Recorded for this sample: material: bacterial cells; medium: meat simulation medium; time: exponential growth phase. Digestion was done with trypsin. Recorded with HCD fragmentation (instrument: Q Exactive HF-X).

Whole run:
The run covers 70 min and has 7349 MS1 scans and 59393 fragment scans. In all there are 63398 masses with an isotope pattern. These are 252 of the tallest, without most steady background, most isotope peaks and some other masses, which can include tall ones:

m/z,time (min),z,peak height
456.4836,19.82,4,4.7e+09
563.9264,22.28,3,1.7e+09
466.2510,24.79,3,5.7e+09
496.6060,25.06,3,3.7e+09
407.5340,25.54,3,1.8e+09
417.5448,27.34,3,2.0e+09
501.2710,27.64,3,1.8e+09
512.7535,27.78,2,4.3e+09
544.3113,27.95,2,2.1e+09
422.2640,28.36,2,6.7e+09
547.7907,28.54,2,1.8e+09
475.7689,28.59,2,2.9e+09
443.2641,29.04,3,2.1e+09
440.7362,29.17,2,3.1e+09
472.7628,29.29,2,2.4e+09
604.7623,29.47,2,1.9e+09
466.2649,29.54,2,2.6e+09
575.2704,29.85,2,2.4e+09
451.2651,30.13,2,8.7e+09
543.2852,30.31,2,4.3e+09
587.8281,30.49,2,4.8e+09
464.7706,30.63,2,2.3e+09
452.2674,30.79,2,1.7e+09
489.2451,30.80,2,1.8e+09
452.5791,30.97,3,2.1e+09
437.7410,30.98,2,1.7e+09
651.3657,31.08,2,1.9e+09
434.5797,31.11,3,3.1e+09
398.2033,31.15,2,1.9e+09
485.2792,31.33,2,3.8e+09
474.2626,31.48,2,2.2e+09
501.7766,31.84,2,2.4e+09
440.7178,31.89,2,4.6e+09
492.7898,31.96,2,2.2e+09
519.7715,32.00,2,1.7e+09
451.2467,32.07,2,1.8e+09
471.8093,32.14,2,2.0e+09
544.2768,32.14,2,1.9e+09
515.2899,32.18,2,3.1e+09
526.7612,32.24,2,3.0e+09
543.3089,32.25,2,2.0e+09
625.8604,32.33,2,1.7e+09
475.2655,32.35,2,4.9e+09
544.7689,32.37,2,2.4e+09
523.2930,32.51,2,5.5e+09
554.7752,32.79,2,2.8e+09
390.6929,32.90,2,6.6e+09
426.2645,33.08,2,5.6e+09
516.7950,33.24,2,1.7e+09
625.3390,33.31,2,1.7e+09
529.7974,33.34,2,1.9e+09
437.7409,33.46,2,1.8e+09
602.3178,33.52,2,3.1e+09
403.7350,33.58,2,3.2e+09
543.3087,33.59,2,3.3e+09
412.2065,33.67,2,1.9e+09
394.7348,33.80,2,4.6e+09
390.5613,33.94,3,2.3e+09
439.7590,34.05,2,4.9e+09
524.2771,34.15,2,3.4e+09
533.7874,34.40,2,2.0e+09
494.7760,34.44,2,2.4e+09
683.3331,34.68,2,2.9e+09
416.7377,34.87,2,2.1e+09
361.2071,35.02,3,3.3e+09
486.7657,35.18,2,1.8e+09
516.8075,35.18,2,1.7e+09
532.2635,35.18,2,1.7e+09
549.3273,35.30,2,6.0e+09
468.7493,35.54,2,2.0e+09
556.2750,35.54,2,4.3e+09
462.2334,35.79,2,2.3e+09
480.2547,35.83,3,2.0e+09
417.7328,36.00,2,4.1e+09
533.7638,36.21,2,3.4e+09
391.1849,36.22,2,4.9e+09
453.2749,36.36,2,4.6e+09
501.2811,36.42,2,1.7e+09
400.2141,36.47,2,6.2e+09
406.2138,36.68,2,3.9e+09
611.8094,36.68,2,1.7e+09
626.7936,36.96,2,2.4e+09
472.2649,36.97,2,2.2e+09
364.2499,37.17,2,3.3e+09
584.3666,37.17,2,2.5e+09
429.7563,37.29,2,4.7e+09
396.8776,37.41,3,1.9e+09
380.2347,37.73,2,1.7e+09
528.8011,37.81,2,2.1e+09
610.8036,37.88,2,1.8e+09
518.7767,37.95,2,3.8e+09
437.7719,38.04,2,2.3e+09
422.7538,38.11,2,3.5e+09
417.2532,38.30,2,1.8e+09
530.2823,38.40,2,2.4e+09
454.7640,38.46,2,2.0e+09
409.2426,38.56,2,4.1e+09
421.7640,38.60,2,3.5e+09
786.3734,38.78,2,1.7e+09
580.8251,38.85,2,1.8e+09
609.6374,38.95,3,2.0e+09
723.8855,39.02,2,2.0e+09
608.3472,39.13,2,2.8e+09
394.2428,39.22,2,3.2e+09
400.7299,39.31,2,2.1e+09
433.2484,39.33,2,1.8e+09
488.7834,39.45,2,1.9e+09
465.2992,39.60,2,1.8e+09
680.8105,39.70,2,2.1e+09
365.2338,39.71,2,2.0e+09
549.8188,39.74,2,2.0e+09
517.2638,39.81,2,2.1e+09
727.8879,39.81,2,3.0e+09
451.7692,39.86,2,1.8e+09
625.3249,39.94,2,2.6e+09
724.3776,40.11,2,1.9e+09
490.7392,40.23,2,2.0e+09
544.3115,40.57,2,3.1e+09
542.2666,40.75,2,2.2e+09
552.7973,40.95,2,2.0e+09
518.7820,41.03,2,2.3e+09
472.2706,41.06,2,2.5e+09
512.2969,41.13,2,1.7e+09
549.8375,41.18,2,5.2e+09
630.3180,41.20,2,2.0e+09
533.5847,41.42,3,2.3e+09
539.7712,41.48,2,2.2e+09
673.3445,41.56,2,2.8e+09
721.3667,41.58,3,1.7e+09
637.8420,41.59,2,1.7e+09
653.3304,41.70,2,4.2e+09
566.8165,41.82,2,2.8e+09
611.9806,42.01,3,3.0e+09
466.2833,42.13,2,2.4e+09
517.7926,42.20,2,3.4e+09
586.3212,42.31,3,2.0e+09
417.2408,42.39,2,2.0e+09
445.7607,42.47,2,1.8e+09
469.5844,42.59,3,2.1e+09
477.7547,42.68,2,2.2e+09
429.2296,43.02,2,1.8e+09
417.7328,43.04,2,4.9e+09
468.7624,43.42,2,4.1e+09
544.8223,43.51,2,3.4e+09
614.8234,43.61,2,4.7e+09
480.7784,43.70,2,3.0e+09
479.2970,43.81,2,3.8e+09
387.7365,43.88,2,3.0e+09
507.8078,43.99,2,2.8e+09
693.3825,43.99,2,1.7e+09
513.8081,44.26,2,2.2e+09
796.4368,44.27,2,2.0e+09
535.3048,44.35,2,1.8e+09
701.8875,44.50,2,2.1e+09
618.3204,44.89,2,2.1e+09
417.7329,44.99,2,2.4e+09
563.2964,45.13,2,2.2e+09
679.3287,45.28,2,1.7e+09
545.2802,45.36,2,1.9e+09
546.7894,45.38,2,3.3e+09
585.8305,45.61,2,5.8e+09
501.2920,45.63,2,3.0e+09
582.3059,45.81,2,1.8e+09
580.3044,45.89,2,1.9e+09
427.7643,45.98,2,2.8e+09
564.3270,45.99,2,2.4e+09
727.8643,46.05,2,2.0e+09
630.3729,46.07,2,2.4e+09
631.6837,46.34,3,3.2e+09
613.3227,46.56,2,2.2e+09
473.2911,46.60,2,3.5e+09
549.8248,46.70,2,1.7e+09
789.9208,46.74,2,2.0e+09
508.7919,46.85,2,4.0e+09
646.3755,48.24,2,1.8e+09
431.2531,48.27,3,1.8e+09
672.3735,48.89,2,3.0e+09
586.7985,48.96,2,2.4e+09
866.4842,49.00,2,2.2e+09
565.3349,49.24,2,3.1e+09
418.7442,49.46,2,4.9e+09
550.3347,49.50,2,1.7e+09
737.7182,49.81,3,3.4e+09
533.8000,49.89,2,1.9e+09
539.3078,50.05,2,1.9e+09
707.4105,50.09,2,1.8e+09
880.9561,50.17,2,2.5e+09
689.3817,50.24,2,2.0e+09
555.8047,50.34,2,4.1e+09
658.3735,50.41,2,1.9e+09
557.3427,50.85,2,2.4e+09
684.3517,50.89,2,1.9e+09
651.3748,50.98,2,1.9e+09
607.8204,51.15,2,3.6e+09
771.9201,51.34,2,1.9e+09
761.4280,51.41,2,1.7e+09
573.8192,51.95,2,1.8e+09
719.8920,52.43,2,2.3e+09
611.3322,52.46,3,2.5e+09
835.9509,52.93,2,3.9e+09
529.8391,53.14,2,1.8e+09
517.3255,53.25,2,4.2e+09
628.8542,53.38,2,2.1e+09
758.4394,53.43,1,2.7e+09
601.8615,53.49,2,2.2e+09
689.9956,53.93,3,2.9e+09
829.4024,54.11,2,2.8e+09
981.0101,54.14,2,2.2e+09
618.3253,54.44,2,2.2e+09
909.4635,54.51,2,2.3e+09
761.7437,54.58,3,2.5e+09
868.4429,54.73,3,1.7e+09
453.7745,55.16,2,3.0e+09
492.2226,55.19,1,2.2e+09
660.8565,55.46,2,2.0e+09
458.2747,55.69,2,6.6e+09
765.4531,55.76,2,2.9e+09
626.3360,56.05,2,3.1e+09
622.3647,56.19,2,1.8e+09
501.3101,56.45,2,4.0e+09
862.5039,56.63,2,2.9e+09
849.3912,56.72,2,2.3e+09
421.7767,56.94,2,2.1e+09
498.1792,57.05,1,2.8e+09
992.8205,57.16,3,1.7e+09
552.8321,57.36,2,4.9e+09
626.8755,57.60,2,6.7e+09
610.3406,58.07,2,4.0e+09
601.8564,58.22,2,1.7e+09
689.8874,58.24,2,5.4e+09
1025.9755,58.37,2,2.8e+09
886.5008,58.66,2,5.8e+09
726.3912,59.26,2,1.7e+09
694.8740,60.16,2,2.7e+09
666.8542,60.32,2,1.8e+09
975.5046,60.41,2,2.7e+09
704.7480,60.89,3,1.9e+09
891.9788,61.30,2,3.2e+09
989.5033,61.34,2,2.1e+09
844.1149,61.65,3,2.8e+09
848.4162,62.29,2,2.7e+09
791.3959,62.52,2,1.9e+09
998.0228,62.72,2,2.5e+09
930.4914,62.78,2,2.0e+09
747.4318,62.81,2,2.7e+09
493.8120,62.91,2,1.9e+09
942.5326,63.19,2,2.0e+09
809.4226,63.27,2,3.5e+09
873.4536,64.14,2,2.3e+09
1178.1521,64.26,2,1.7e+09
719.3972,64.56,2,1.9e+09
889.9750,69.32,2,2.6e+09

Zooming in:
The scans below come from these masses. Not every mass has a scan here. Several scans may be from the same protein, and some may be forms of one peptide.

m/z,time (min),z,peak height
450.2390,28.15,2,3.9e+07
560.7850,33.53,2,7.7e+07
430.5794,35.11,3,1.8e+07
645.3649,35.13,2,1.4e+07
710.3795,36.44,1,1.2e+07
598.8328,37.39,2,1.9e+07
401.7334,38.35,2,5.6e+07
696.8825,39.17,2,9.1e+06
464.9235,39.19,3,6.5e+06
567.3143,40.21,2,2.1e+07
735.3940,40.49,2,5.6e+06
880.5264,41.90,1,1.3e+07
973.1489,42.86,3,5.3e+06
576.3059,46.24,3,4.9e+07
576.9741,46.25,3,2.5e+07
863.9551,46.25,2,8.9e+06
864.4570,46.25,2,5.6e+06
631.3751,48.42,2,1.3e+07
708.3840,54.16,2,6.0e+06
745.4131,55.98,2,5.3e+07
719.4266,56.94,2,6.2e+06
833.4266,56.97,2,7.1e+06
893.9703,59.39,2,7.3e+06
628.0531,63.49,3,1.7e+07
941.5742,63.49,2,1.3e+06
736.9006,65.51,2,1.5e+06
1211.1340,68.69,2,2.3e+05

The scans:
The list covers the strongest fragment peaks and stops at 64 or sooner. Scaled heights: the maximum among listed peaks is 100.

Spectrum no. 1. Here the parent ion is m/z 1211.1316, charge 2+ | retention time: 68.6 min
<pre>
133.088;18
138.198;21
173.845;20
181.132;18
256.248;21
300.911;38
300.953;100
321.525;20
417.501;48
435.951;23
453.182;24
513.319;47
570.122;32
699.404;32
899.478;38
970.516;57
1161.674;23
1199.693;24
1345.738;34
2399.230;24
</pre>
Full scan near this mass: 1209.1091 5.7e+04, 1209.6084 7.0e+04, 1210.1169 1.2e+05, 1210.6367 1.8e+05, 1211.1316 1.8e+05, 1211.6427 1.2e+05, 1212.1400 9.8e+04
Ions assigned: 513.319 y4; 699.404 y5; 899.478 y7; 970.516 y8; 1345.738 y11
Call: TMMSVGPQEILYVAAEWPIQR via the M+2 peak - good, 90%

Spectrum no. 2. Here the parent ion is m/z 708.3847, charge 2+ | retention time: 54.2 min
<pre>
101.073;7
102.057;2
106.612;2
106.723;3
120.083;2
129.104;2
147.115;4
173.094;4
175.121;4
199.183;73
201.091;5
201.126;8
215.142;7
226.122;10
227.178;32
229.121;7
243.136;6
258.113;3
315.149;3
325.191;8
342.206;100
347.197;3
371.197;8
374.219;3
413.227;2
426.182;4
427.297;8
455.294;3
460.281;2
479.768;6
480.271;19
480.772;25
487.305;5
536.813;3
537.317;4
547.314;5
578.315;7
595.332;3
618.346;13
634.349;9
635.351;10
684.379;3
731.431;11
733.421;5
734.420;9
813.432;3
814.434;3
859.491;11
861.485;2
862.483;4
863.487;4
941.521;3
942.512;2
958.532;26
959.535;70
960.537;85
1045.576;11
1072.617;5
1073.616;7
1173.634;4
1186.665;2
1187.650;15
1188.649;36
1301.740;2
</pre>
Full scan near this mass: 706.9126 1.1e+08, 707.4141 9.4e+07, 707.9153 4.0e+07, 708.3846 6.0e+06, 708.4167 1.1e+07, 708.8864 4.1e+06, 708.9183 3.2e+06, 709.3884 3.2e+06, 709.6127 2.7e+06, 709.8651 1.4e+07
Ions assigned: 175.121 y1; 374.219 y3; 487.305 y4; 618.346 y5; 731.431 y6; 859.491 y7; 1045.576 y8; 1173.634 y9; 243.136 b2; 371.197 b3; 215.142 a2; 101.073 Q immonium; 102.057 E immonium
Call: IEQWQIMLQAR - good, 90%
Likely co-fragmented peptide: LIDLPQVSSLAEK, charge 2, m/z 706.91; its peaks: 147.115 y1; 227.178 b2; 342.206 b3; 347.197 y3; 455.294 b4; 460.281 y4; 547.314 y5; 634.349 y6; 733.421 y7; 958.532 y9

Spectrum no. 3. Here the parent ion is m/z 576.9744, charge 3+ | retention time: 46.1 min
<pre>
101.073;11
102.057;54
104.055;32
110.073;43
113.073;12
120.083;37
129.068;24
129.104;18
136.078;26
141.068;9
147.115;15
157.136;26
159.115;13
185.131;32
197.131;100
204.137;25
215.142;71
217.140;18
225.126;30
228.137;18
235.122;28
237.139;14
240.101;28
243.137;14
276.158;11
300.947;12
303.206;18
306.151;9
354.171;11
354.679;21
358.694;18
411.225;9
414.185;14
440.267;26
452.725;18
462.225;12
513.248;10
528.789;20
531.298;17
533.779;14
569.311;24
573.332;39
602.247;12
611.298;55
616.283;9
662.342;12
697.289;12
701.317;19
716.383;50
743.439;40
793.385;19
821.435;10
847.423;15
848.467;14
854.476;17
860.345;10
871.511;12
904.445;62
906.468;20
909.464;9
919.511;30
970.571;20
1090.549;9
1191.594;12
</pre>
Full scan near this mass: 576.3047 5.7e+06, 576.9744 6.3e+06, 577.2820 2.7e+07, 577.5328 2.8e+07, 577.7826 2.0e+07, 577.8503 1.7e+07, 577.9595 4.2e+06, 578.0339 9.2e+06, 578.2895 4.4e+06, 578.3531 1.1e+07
Ions assigned: 147.115 y1; 276.158 y2; 462.225 y4; 662.342 y6; 793.385 y7; 906.468 y8; 611.298 b6; 306.151 b6++; 354.679 b7++; 821.435 b8; 411.225 b8++; 129.104 y1-H2O; 102.057 E immonium; 104.055 M immonium
Call: GRPADNPLIMTVADEK via the M+2 peak - firm, 99%

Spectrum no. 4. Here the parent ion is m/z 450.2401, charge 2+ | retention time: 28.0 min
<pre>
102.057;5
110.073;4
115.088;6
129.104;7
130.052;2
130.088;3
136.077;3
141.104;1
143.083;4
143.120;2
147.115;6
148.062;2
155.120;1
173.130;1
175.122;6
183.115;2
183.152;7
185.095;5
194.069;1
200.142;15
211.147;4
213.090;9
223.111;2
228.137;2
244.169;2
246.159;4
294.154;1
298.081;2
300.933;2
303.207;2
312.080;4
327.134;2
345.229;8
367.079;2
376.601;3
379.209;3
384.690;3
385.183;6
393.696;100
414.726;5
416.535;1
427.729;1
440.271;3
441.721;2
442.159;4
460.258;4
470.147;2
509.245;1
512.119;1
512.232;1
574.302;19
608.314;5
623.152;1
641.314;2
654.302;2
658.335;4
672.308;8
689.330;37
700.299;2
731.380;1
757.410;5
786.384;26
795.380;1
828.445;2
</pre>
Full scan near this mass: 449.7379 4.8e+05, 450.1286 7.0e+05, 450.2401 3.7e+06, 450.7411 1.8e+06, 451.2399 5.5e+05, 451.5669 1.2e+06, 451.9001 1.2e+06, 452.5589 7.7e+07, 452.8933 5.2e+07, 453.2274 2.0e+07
Ions assigned: 175.122 y1; 246.159 y2; 345.229 y3; 460.258 y4; 574.302 y5; 689.330 y6; 786.384 y7; 393.696 y7++; 211.147 b2; 672.308 y6-NH3; 384.690 y7-H2O++; 385.183 y7-NH3++; 183.152 a2; 441.721 precursor-NH3++; 185.095 int PD-CO; 213.090 int PD; 327.134 int PDN; 442.159 int PDND
Call: LPDNDVAR - firm, 99%

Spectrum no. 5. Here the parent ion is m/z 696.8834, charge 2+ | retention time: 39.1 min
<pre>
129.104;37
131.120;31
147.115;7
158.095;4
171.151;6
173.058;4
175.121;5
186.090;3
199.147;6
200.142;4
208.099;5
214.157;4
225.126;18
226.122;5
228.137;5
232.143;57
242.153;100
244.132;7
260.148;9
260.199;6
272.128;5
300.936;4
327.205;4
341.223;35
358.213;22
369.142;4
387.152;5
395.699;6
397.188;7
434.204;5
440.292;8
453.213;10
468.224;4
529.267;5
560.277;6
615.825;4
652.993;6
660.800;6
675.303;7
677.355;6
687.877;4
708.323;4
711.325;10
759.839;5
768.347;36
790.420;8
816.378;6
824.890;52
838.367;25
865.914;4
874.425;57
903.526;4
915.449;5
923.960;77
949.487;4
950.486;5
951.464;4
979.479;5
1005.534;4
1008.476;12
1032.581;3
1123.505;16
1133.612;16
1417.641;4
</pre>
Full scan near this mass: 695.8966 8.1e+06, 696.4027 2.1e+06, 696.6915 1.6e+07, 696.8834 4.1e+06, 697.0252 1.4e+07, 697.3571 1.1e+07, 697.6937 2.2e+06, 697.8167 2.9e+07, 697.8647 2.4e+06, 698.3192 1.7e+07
Ions assigned: 147.115 y1; 260.199 y2; 677.355 y6; 903.526 y8; 1032.581 y9; 1133.612 y10; 260.148 b2; 129.104 y1-H2O; 687.877 precursor-H2O++
Call: MKTELLTSNDIK - good, 90%

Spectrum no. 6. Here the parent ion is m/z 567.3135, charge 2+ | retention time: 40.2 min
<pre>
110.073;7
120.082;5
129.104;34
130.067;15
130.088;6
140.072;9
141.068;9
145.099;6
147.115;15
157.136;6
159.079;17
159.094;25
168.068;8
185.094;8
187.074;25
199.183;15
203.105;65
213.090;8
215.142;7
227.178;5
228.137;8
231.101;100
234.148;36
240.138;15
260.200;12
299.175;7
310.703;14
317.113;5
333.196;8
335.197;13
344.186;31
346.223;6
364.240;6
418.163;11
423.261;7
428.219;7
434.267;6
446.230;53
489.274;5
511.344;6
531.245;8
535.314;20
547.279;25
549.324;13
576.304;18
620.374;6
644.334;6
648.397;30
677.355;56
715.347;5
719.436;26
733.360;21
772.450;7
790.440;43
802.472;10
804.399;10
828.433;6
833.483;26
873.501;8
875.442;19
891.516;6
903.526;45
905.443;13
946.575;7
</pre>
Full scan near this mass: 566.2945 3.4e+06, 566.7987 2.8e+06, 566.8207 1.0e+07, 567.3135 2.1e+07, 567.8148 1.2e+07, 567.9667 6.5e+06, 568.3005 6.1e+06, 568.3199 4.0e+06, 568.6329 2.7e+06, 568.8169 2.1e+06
Relative to scan 5, this peptide measures about 259.14 Da lighter. Shared peaks include scan 5's y1, y2, y6 and y8.
Ions assigned: 147.115 y1; 260.200 y2; 489.274 y4; 576.304 y5; 677.355 y6; 790.440 y7; 903.526 y8; 231.101 b2; 344.186 b3; 129.104 y1-H2O; 130.088 y1-NH3; 213.090 b2-H2O; 203.105 a2; 317.113 int SND; 418.163 int TSND
Call: TELLTSNDIK - firm, 99%
Likely co-fragmented peptide: GEINALTVTSK, charge 2, m/z 566.82; its peaks: 187.074 b2; 234.148 y2; 335.197 y3; 434.267 y4; 535.314 y5; 648.397 y6; 719.436 y7; 833.483 y8; 946.575 y9

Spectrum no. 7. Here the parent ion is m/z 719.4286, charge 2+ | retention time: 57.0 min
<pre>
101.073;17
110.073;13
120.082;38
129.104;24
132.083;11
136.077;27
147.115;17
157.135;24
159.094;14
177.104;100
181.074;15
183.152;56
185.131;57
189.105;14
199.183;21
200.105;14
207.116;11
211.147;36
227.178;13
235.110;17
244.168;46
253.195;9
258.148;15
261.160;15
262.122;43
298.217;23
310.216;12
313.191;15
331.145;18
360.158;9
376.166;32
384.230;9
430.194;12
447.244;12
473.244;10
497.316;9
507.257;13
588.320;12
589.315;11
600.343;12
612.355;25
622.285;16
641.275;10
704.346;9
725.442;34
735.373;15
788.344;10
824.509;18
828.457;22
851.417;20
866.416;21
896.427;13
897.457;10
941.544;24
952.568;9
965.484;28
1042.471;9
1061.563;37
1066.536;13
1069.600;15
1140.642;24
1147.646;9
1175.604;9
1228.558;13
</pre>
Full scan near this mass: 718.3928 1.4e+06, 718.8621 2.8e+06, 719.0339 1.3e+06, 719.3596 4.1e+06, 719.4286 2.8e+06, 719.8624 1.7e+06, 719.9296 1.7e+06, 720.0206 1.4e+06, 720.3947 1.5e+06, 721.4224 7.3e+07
Ions assigned: 147.115 y1; 244.168 y2; 600.343 y6; 828.457 y8; 941.544 y9; 1069.600 y10; 1140.642 y11; 185.131 b2; 298.217 b3; 497.316 b5; 129.104 y1-H2O; 157.135 a2; 313.191 int IAQ; 384.230 int AIAQ; 101.073 Q immonium
Call: IAIAQIDIALGDPK - firm, 99%

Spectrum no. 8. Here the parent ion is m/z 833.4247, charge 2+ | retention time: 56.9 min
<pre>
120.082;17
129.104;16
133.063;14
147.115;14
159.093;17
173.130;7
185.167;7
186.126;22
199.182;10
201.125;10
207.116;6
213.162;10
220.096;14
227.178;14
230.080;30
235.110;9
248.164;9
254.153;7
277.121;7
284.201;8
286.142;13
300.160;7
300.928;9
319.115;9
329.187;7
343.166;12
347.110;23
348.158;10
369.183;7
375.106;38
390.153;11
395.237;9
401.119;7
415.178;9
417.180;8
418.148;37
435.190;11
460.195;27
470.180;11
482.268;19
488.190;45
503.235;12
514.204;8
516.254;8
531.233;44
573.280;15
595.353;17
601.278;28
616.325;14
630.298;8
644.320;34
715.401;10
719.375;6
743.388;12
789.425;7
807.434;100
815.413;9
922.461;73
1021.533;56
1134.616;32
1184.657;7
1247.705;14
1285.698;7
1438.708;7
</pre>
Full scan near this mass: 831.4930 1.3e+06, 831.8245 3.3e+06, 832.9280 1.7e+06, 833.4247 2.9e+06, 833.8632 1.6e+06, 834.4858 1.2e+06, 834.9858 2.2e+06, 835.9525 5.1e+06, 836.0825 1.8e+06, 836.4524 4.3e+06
Ions assigned: no ion series assigned
Call: unidentified

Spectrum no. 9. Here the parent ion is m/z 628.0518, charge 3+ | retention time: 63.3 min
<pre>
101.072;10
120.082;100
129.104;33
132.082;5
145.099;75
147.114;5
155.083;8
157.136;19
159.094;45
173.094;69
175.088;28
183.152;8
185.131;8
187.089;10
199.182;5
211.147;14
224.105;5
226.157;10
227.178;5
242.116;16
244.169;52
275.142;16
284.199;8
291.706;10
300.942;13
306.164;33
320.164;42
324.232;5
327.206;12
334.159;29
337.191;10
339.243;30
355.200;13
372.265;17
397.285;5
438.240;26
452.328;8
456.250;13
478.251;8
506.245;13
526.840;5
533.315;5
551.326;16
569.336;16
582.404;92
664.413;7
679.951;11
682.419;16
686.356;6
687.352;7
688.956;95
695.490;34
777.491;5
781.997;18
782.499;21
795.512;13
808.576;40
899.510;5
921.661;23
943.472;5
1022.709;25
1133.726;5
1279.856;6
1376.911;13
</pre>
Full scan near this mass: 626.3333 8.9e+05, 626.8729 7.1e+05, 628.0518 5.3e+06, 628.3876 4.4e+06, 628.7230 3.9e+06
Ions assigned: 147.114 y1; 244.169 y2; 372.265 y3; 582.404 y5; 291.706 y5++; 695.490 y6; 808.576 y7; 921.661 y8; 1022.709 y9; 1279.856 y12; 1376.911 y13; 688.956 y13++; 781.997 y14++; 173.094 b2; 320.164 b3; 506.245 b4; 129.104 y1-H2O; 226.157 y2-H2O; 679.951 y13-H2O++; 155.083 b2-H2O; 943.472 b9-H2O; 145.099 a2; 478.251 a4; 183.152 int LP-CO; 199.182 int II-CO; 211.147 int LP; 224.105 int PGS-H2O; 227.178 int II; 242.116 int PGS; 306.164 int FW-CO; 324.232 int ILP; 334.159 int FW; 339.243 int PIK; 355.200 int PGSL; 452.328 int LPIK; 456.250 int PGSLT; 569.336 int PGSLTI; 120.082 F immonium; 159.094 W immonium; 782.499 y14++ iso1
Call: TAFWPGSLTIILPIKPK - firm, 99%

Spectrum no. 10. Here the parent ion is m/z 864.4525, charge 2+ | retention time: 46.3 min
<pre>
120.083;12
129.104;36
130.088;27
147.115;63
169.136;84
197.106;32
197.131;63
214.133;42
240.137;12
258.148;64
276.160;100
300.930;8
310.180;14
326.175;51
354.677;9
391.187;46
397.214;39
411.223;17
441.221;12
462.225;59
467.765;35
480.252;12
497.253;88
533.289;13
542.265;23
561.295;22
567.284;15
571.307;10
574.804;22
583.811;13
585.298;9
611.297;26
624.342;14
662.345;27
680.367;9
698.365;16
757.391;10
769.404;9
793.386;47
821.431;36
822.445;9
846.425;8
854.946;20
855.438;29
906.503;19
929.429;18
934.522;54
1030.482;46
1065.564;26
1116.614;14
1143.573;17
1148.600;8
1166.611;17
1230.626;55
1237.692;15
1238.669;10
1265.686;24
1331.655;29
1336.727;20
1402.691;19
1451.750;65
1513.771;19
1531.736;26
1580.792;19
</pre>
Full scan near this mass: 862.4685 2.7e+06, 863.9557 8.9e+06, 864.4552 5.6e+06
Ions assigned: 147.115 y1; 276.160 y2; 391.187 y3; 462.225 y4; 561.295 y5; 662.345 y6; 793.386 y7; 1116.614 y10; 1513.771 y14; 757.391 y14++; 214.133 b2; 497.253 b5; 611.297 b6; 821.431 b8; 411.223 b8++; 934.522 b9; 467.765 b9++; 1065.564 b10; 533.289 b10++; 1166.611 b11; 583.811 b11++; 1265.686 b12; 1336.727 b13; 1451.750 b14; 1580.792 b15; 129.104 y1-H2O; 130.088 y1-NH3; 258.148 y2-H2O; 197.106 b2-NH3; 1148.600 b11-H2O; 574.804 b11-H2O++; 624.342 b12-H2O++; 1237.692 a12; 854.946 precursor-H2O++; 855.438 precursor-NH3++
Call: GRPADNPLIMTVADEK via the M+1 peak - firm, 99%

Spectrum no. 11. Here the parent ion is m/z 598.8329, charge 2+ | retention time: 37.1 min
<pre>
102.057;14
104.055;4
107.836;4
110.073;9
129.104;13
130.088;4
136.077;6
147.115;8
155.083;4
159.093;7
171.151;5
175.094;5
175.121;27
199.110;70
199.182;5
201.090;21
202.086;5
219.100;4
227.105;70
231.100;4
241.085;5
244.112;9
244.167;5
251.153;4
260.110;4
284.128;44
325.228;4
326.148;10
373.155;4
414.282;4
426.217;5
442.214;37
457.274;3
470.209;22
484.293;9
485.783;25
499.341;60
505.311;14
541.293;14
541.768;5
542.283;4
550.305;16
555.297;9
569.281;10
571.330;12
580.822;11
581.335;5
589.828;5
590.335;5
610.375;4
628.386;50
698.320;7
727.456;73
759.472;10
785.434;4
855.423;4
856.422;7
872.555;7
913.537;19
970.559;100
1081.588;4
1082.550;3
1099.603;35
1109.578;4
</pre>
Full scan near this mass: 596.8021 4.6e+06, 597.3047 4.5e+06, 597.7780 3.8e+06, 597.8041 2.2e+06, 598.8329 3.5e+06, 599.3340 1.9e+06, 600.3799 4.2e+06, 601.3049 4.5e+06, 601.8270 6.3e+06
Ions assigned: no ion series assigned
Call: unknown

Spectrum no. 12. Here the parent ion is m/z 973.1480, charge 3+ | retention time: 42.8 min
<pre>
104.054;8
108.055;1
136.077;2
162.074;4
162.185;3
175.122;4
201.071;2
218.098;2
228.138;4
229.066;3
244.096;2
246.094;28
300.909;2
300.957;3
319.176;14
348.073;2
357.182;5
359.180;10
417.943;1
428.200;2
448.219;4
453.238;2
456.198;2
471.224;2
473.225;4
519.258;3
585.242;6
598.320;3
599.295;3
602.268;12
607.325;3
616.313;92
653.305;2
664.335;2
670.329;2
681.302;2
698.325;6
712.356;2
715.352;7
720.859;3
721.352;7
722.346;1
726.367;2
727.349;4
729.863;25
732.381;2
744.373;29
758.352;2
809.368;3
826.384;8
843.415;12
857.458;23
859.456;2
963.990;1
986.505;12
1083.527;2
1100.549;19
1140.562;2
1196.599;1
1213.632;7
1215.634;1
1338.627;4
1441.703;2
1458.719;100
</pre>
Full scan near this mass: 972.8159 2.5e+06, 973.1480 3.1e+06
Ions assigned: no ion series assigned
Call: unknown

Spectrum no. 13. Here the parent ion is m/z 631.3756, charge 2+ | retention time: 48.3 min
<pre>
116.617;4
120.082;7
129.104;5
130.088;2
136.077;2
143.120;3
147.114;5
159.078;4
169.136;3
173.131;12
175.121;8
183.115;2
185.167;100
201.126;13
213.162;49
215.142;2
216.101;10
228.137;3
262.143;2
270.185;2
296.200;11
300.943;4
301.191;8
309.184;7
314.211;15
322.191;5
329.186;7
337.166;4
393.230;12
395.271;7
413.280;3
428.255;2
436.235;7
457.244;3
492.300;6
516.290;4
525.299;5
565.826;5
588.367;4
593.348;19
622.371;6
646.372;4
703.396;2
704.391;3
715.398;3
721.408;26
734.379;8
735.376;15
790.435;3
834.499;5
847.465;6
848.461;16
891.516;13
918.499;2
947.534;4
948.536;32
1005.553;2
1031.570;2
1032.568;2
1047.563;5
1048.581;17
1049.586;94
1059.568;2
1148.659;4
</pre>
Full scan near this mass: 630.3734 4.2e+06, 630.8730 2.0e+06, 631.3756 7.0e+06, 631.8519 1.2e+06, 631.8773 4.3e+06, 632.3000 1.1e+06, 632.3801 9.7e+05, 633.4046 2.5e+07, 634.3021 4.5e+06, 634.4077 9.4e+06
Ions assigned: 175.121 y1; 322.191 y2; 393.230 y3; 492.300 y4; 593.348 y5; 721.408 y6; 834.499 y7; 891.516 y8; 948.536 y9; 1049.586 y10; 525.299 y10++; 1148.659 y11; 213.162 b2; 314.211 b3; 428.255 b5; 703.396 y6-H2O; 1031.570 y10-H2O; 1032.568 y10-NH3; 516.290 y10-H2O++; 565.826 y11-H2O++; 296.200 b3-H2O; 185.167 a2; 622.371 precursor-H2O++; 159.078 int TG; 173.131 int VT-CO; 183.115 int VT-H2O; 201.126 int VT; 216.101 int TGG; 228.137 int GGL; 329.186 int QTV; 120.082 F immonium
Call: IVTGGLQTVAFR - firm, 99%

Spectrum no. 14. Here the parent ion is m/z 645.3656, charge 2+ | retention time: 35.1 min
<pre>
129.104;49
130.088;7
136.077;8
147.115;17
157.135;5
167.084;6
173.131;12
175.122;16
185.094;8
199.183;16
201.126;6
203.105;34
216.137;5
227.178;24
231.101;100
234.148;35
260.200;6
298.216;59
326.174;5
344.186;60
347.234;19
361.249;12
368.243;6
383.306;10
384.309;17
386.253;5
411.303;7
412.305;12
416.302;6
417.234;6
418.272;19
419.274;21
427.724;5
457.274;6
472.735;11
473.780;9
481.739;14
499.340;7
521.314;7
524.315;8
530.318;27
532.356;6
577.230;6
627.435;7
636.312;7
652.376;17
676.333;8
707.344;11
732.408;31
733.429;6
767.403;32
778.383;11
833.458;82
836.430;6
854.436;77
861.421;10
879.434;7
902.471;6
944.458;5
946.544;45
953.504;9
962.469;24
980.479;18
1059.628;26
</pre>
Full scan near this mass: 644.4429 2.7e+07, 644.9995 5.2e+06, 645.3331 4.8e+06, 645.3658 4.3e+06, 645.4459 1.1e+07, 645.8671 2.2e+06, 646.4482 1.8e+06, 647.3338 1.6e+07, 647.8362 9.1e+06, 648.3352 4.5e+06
Compared with scan 6, the neutral mass is about 156.10 Da heavier. Shared peaks include scan 6's b2 and b3. Moved by the same mass: scan 6's y2 to 416.302 (y3 here), y5 to 732.408 (y6 here), y6 to 833.458 (y7 here), y7 to 946.544 (y8 here), y8 to 1059.628 (y9 here).
Ions assigned: 175.122 y1; 416.302 y3; 732.408 y6; 833.458 y7; 417.234 y7++; 946.544 y8; 473.780 y8++; 1059.628 y9; 530.318 y9++; 231.101 b2; 344.186 b3; 457.274 b4; 521.314 y9-H2O++; 326.174 b3-H2O; 203.105 a2
Call: TELLTSNDIKR - firm, 99%

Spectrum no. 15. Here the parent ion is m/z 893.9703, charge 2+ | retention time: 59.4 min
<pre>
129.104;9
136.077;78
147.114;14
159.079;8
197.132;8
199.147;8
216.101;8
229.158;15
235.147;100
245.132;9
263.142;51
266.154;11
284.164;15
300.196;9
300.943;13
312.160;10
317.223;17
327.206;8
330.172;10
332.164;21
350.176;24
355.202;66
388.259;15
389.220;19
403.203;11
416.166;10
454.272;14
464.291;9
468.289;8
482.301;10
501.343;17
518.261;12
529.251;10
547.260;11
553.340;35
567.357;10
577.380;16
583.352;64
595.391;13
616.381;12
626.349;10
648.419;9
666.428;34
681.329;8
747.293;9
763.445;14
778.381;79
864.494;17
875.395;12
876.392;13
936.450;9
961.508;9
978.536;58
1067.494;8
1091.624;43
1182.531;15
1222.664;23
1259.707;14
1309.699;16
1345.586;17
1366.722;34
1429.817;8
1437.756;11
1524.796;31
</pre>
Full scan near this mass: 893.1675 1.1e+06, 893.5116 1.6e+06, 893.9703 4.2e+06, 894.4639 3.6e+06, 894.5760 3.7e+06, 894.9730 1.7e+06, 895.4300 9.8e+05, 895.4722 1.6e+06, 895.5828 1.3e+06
Ions assigned: 147.114 y1; 317.223 y3; 388.259 y4; 501.343 y5; 616.381 y6; 763.445 y7; 864.494 y8; 978.536 y9; 1091.624 y10; 1222.664 y11; 1309.699 y12; 1366.722 y13; 1437.756 y14; 1524.796 y15; 263.142 b2; 350.176 b3; 129.104 y1-H2O; 300.196 y3-NH3; 961.508 y9-NH3; 245.132 b2-H2O; 332.164 b3-H2O; 403.203 b4-H2O; 547.260 b6-H2O; 235.147 a2; 159.079 int SA; 216.101 int NT; 136.077 Y immonium
Call: YVSAGSMINTFDLAGIK - firm, 99%
Likely co-fragmented peptide: IDTLYDMMETEVTAR, charge 2, m/z 894.42; its peaks: 330.172 b3; 1067.494 y9; 1182.531 y10; 1345.586 y11

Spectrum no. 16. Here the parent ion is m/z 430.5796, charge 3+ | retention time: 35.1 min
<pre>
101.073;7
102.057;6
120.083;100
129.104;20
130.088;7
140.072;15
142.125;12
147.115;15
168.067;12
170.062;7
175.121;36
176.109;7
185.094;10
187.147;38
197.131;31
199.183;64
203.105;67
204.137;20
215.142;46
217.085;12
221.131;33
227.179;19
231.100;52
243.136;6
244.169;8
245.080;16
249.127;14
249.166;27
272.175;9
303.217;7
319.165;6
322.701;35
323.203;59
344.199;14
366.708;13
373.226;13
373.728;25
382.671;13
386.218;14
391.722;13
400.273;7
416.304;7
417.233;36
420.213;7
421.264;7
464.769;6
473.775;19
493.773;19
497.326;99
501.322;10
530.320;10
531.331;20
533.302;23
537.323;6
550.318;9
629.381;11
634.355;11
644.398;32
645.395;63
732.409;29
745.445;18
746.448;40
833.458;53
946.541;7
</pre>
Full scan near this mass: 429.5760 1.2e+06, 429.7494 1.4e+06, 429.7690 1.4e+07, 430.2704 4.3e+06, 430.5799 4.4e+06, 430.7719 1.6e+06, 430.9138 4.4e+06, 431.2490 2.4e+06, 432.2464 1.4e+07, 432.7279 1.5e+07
The same neutral mass as scan 14, at another charge and at about the same time. The peaks in common include scan 14's y1, y3, y6, y7, y7++, y8, y8++ and y9++.
Ions assigned: 175.121 y1; 303.217 y2; 416.304 y3; 531.331 y4; 732.409 y6; 366.708 y6++; 833.458 y7; 417.233 y7++; 946.541 y8; 473.775 y8++; 530.320 y9++; 231.100 b2; 464.769 y8-H2O++; 203.105 a2; 102.057 E immonium
Call: TELLTSNDIKR - firm, 99%

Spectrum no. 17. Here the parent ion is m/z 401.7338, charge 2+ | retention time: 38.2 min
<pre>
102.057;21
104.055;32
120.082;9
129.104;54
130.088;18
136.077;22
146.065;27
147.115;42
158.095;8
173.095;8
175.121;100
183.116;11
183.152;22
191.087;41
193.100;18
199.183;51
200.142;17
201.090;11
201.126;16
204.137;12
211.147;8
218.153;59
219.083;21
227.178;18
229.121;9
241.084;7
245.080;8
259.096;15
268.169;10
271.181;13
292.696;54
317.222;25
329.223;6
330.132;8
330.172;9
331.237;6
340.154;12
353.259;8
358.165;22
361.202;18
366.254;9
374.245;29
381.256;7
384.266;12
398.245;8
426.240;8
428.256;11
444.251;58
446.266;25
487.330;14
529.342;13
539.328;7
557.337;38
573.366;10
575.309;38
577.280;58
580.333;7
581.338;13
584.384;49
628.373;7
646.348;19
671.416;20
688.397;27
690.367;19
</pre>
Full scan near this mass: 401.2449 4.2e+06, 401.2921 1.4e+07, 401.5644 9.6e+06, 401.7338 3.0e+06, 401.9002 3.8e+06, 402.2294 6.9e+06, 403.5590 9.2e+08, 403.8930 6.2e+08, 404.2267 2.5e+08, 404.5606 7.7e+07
Ions assigned: 147.115 y1; 204.137 y2; 317.222 y3; 374.245 y4; 487.330 y5; 584.384 y6; 292.696 y6++; 671.416 y7; 219.083 b2; 129.104 y1-H2O; 130.088 y1-NH3; 191.087 a2; 268.169 int PIG; 381.256 int PIGI; 104.055 M immonium
Call: MSPIGIGK - firm, 99%
Likely co-fragmented peptide: KVTDLAEEVAK, charge 3, m/z 401.56; its peaks: 218.153 y2; 329.223 b3; 444.251 b4; 446.266 y4; 557.337 b5; 575.309 y5; 628.373 b6; 646.348 y6

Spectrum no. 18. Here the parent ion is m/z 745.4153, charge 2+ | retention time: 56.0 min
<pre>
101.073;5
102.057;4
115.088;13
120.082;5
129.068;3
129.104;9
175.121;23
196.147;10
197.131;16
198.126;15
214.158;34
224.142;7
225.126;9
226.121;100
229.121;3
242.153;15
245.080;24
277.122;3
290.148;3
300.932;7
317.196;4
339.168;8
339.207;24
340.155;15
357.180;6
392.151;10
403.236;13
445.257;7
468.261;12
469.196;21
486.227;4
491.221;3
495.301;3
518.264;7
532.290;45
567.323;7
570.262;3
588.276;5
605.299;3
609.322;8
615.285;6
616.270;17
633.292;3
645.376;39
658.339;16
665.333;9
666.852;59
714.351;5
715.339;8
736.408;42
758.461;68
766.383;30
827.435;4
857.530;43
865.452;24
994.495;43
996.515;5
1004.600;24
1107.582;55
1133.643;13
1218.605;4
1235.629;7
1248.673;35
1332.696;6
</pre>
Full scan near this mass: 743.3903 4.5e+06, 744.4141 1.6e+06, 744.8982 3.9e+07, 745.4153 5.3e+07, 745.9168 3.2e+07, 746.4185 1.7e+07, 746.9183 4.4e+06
Ions assigned: 175.121 y1; 317.196 y3; 445.257 y4; 532.290 y5; 645.376 y6; 758.461 y7; 857.530 y8; 1004.600 y9; 1133.643 y10; 567.323 y10++; 1248.673 y11; 242.153 b2; 357.180 b3; 486.227 b4; 633.292 b5; 224.142 b2-H2O; 225.126 b2-NH3; 339.168 b3-H2O; 340.155 b3-NH3; 469.196 b4-NH3; 615.285 b5-H2O; 616.270 b5-NH3; 714.351 b6-H2O; 715.339 b6-NH3; 827.435 b7-H2O; 101.073 a1; 214.158 a2; 605.299 a5; 736.408 precursor-H2O++; 229.121 int LD; 245.080 int DE; 277.122 int EF; 392.151 int DEF; 491.221 int DEFV; 102.057 E immonium; 120.082 F immonium
Call: QLDEFVLISQAAR - firm, 99%
Likely co-fragmented peptide: GVPQIEVTFDIDR, charge 2, m/z 744.90; its peaks: 290.148 y2; 403.236 y3; 495.301 b5; 518.264 y4; 665.333 y5; 766.383 y6; 865.452 y7; 994.495 y8; 1107.582 y9; 1332.696 y11

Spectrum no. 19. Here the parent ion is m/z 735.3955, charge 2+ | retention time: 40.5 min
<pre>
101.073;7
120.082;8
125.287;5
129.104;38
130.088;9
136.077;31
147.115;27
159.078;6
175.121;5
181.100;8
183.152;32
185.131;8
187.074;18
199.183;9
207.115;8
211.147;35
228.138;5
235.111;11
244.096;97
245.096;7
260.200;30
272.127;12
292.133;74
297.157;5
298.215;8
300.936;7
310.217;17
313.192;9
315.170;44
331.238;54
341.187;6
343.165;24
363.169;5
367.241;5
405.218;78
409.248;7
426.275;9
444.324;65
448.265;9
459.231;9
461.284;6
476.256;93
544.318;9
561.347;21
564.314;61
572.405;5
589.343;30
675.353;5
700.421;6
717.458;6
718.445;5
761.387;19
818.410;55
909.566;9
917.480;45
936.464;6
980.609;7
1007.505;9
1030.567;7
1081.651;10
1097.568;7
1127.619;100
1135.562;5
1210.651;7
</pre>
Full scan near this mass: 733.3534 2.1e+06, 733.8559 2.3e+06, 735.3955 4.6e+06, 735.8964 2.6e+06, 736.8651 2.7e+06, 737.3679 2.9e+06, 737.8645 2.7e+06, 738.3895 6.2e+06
Ions assigned: 147.115 y1; 761.387 y8; 818.410 y9; 917.480 y10; 1030.567 y11; 1127.619 y12; 564.314 y12++; 187.074 b2; 244.096 b3; 343.165 b4; 129.104 y1-H2O; 130.088 y1-NH3; 159.078 a2; 315.170 a4; 228.138 int AGV; 310.217 int VPI; 341.187 int VGPS; 367.241 int GVPI
Call: DAGVPIVGPSANTSGK - firm, 99%

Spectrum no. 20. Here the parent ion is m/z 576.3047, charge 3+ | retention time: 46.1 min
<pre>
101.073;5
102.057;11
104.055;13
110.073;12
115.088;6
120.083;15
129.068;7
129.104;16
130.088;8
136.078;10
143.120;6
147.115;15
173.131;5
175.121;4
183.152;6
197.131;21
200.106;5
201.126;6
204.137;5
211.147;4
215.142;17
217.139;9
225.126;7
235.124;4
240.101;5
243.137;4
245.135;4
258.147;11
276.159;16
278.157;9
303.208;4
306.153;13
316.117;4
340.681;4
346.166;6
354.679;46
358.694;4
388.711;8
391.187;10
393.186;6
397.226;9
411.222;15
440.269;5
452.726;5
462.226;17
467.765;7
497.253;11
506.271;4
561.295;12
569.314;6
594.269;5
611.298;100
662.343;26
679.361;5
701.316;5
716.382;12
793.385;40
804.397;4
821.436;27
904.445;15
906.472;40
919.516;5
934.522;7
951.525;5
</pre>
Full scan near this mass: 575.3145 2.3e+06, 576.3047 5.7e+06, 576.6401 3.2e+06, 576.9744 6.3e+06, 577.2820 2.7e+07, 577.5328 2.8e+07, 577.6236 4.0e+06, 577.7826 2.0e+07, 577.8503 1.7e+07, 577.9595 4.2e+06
Ions assigned: 147.115 y1; 276.159 y2; 391.187 y3; 462.226 y4; 561.295 y5; 662.343 y6; 793.385 y7; 906.472 y8; 497.253 b5; 611.298 b6; 306.153 b6++; 354.679 b7++; 821.436 b8; 411.222 b8++; 934.522 b9; 467.765 b9++; 129.104 y1-H2O; 130.088 y1-NH3; 258.147 y2-H2O; 594.269 b6-NH3; 346.166 b7-NH3++; 173.131 int TV-CO; 183.152 int PL-CO; 201.126 int TV; 211.147 int PL; 217.139 int IM-CO; 245.135 int IM; 316.117 int ADE; 102.057 E immonium; 104.055 M immonium
Call: GRPADNPLIMTVADEK - firm, 99%
Likely co-fragmented peptide: ELEQTYDHVTSVGMFEHVGK, charge 4, m/z 577.28; its peaks: 204.137 y2; 243.137 b2; 303.208 y3; 440.269 y4; 569.314 y5; 716.382 y6; 904.445 y8

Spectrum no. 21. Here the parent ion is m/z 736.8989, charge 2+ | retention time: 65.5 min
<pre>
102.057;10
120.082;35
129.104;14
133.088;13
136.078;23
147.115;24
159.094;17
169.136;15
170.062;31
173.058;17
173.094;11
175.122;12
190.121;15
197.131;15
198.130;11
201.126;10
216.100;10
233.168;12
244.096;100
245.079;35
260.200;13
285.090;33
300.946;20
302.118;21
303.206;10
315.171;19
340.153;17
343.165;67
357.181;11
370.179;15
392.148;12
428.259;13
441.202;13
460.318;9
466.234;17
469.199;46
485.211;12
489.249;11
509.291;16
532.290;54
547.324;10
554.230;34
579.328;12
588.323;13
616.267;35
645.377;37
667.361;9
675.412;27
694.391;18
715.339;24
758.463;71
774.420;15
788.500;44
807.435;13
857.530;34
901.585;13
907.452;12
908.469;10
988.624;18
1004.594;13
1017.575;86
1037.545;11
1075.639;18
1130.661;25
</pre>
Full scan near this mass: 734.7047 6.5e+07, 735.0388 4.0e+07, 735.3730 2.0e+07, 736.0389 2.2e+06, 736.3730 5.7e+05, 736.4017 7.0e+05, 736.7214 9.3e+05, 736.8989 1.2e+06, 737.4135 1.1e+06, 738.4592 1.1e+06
Compared with scan 18, the neutral mass is about 17.03 Da lighter. Recurring here: that scan's y1, y5, y6, y7, y8 and y9. Moved by the same mass: that scan's b3 to 340.153, b4 to 469.199, b5 to 616.267.
Ions assigned: 175.122 y1; 532.290 y5; 645.377 y6; 758.463 y7; 857.530 y8; 1004.594 y9; 340.153 b3; 469.199 b4; 616.267 b5; 715.339 b6; 197.131 a2; 441.202 a4; 392.148 int DEF; 102.057 E immonium; 120.082 F immonium
Call: (pyro)-QLDEFVLISQAAR - firm, 99%

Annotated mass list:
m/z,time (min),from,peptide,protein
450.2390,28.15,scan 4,LPDNDVAR,Threonylcarbamoyl-AMP synthase (A0A9Q3SVI4)
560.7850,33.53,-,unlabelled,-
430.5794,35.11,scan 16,TELLTSNDIKR,Threonylcarbamoyl-AMP synthase (A0A9Q3SVI4)
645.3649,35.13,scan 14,TELLTSNDIKR,Threonylcarbamoyl-AMP synthase (A0A9Q3SVI4)
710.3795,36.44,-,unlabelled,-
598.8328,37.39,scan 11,unlabelled,-
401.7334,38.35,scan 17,MSPIGIGK,Threonylcarbamoyl-AMP synthase (A0A9Q3SVI4)
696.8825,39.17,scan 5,MKTELLTSNDIK,Threonylcarbamoyl-AMP synthase (A0A9Q3SVI4)
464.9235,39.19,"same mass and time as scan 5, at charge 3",MKTELLTSNDIK,Threonylcarbamoyl-AMP synthase (A0A9Q3SVI4)
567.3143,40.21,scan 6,TELLTSNDIK,Threonylcarbamoyl-AMP synthase (A0A9Q3SVI4)
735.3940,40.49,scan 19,DAGVPIVGPSANTSGK,Threonylcarbamoyl-AMP synthase (A0A9Q3SVI4)
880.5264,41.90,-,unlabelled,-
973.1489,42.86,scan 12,unlabelled,-
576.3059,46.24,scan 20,GRPADNPLIMTVADEK,Threonylcarbamoyl-AMP synthase (A0A9Q3SVI4)
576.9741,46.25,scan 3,GRPADNPLIMTVADEK via the M+2 peak,Threonylcarbamoyl-AMP synthase (A0A9Q3SVI4)
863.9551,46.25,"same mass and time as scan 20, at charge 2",GRPADNPLIMTVADEK,Threonylcarbamoyl-AMP synthase (A0A9Q3SVI4)
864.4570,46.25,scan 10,GRPADNPLIMTVADEK via the M+1 peak,Threonylcarbamoyl-AMP synthase (A0A9Q3SVI4)
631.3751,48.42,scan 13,IVTGGLQTVAFR,Threonylcarbamoyl-AMP synthase (A0A9Q3SVI4)
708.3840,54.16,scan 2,IEQWQIMLQAR,Carbon-nitrogen family hydrolase (A0A9Q3XTZ7)
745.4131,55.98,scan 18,QLDEFVLISQAAR,Threonylcarbamoyl-AMP synthase (A0A9Q3SVI4)
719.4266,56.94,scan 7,IAIAQIDIALGDPK,Carbon-nitrogen family hydrolase (A0A9Q3XTZ7)
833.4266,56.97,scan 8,unlabelled,-
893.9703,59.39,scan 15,YVSAGSMINTFDLAGIK,Carbon-nitrogen family hydrolase (A0A9Q3XTZ7)
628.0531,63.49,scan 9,TAFWPGSLTIILPIKPK,Threonylcarbamoyl-AMP synthase (A0A9Q3SVI4)
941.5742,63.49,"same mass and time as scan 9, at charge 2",TAFWPGSLTIILPIKPK,Threonylcarbamoyl-AMP synthase (A0A9Q3SVI4)
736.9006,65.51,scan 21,(pyro)-QLDEFVLISQAAR,Threonylcarbamoyl-AMP synthase (A0A9Q3SVI4)
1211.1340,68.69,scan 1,TMMSVGPQEILYVAAEWPIQR via the M+2 peak,Carbon-nitrogen family hydrolase (A0A9Q3XTZ7)

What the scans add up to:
- Scans 1, 2, 7 and 15: 4 peptides of Carbon-nitrogen family hydrolase (KIJ12_03615, A0A9Q3XTZ7). These scans cover residues 5-18, 124-140 and 157-188 of its 263 residues.
- Scans 3, 4, 5, 6, 9, 10, 13, 14, 16, 17, 18, 19, 20 and 21: 10 peptides of Threonylcarbamoyl-AMP synthase (KIJ12_00740, A0A9Q3SVI4). These scans cover residues 1-13, 52-80, 84-100, 105-124, 129-144 and 311-318 of its 335 residues.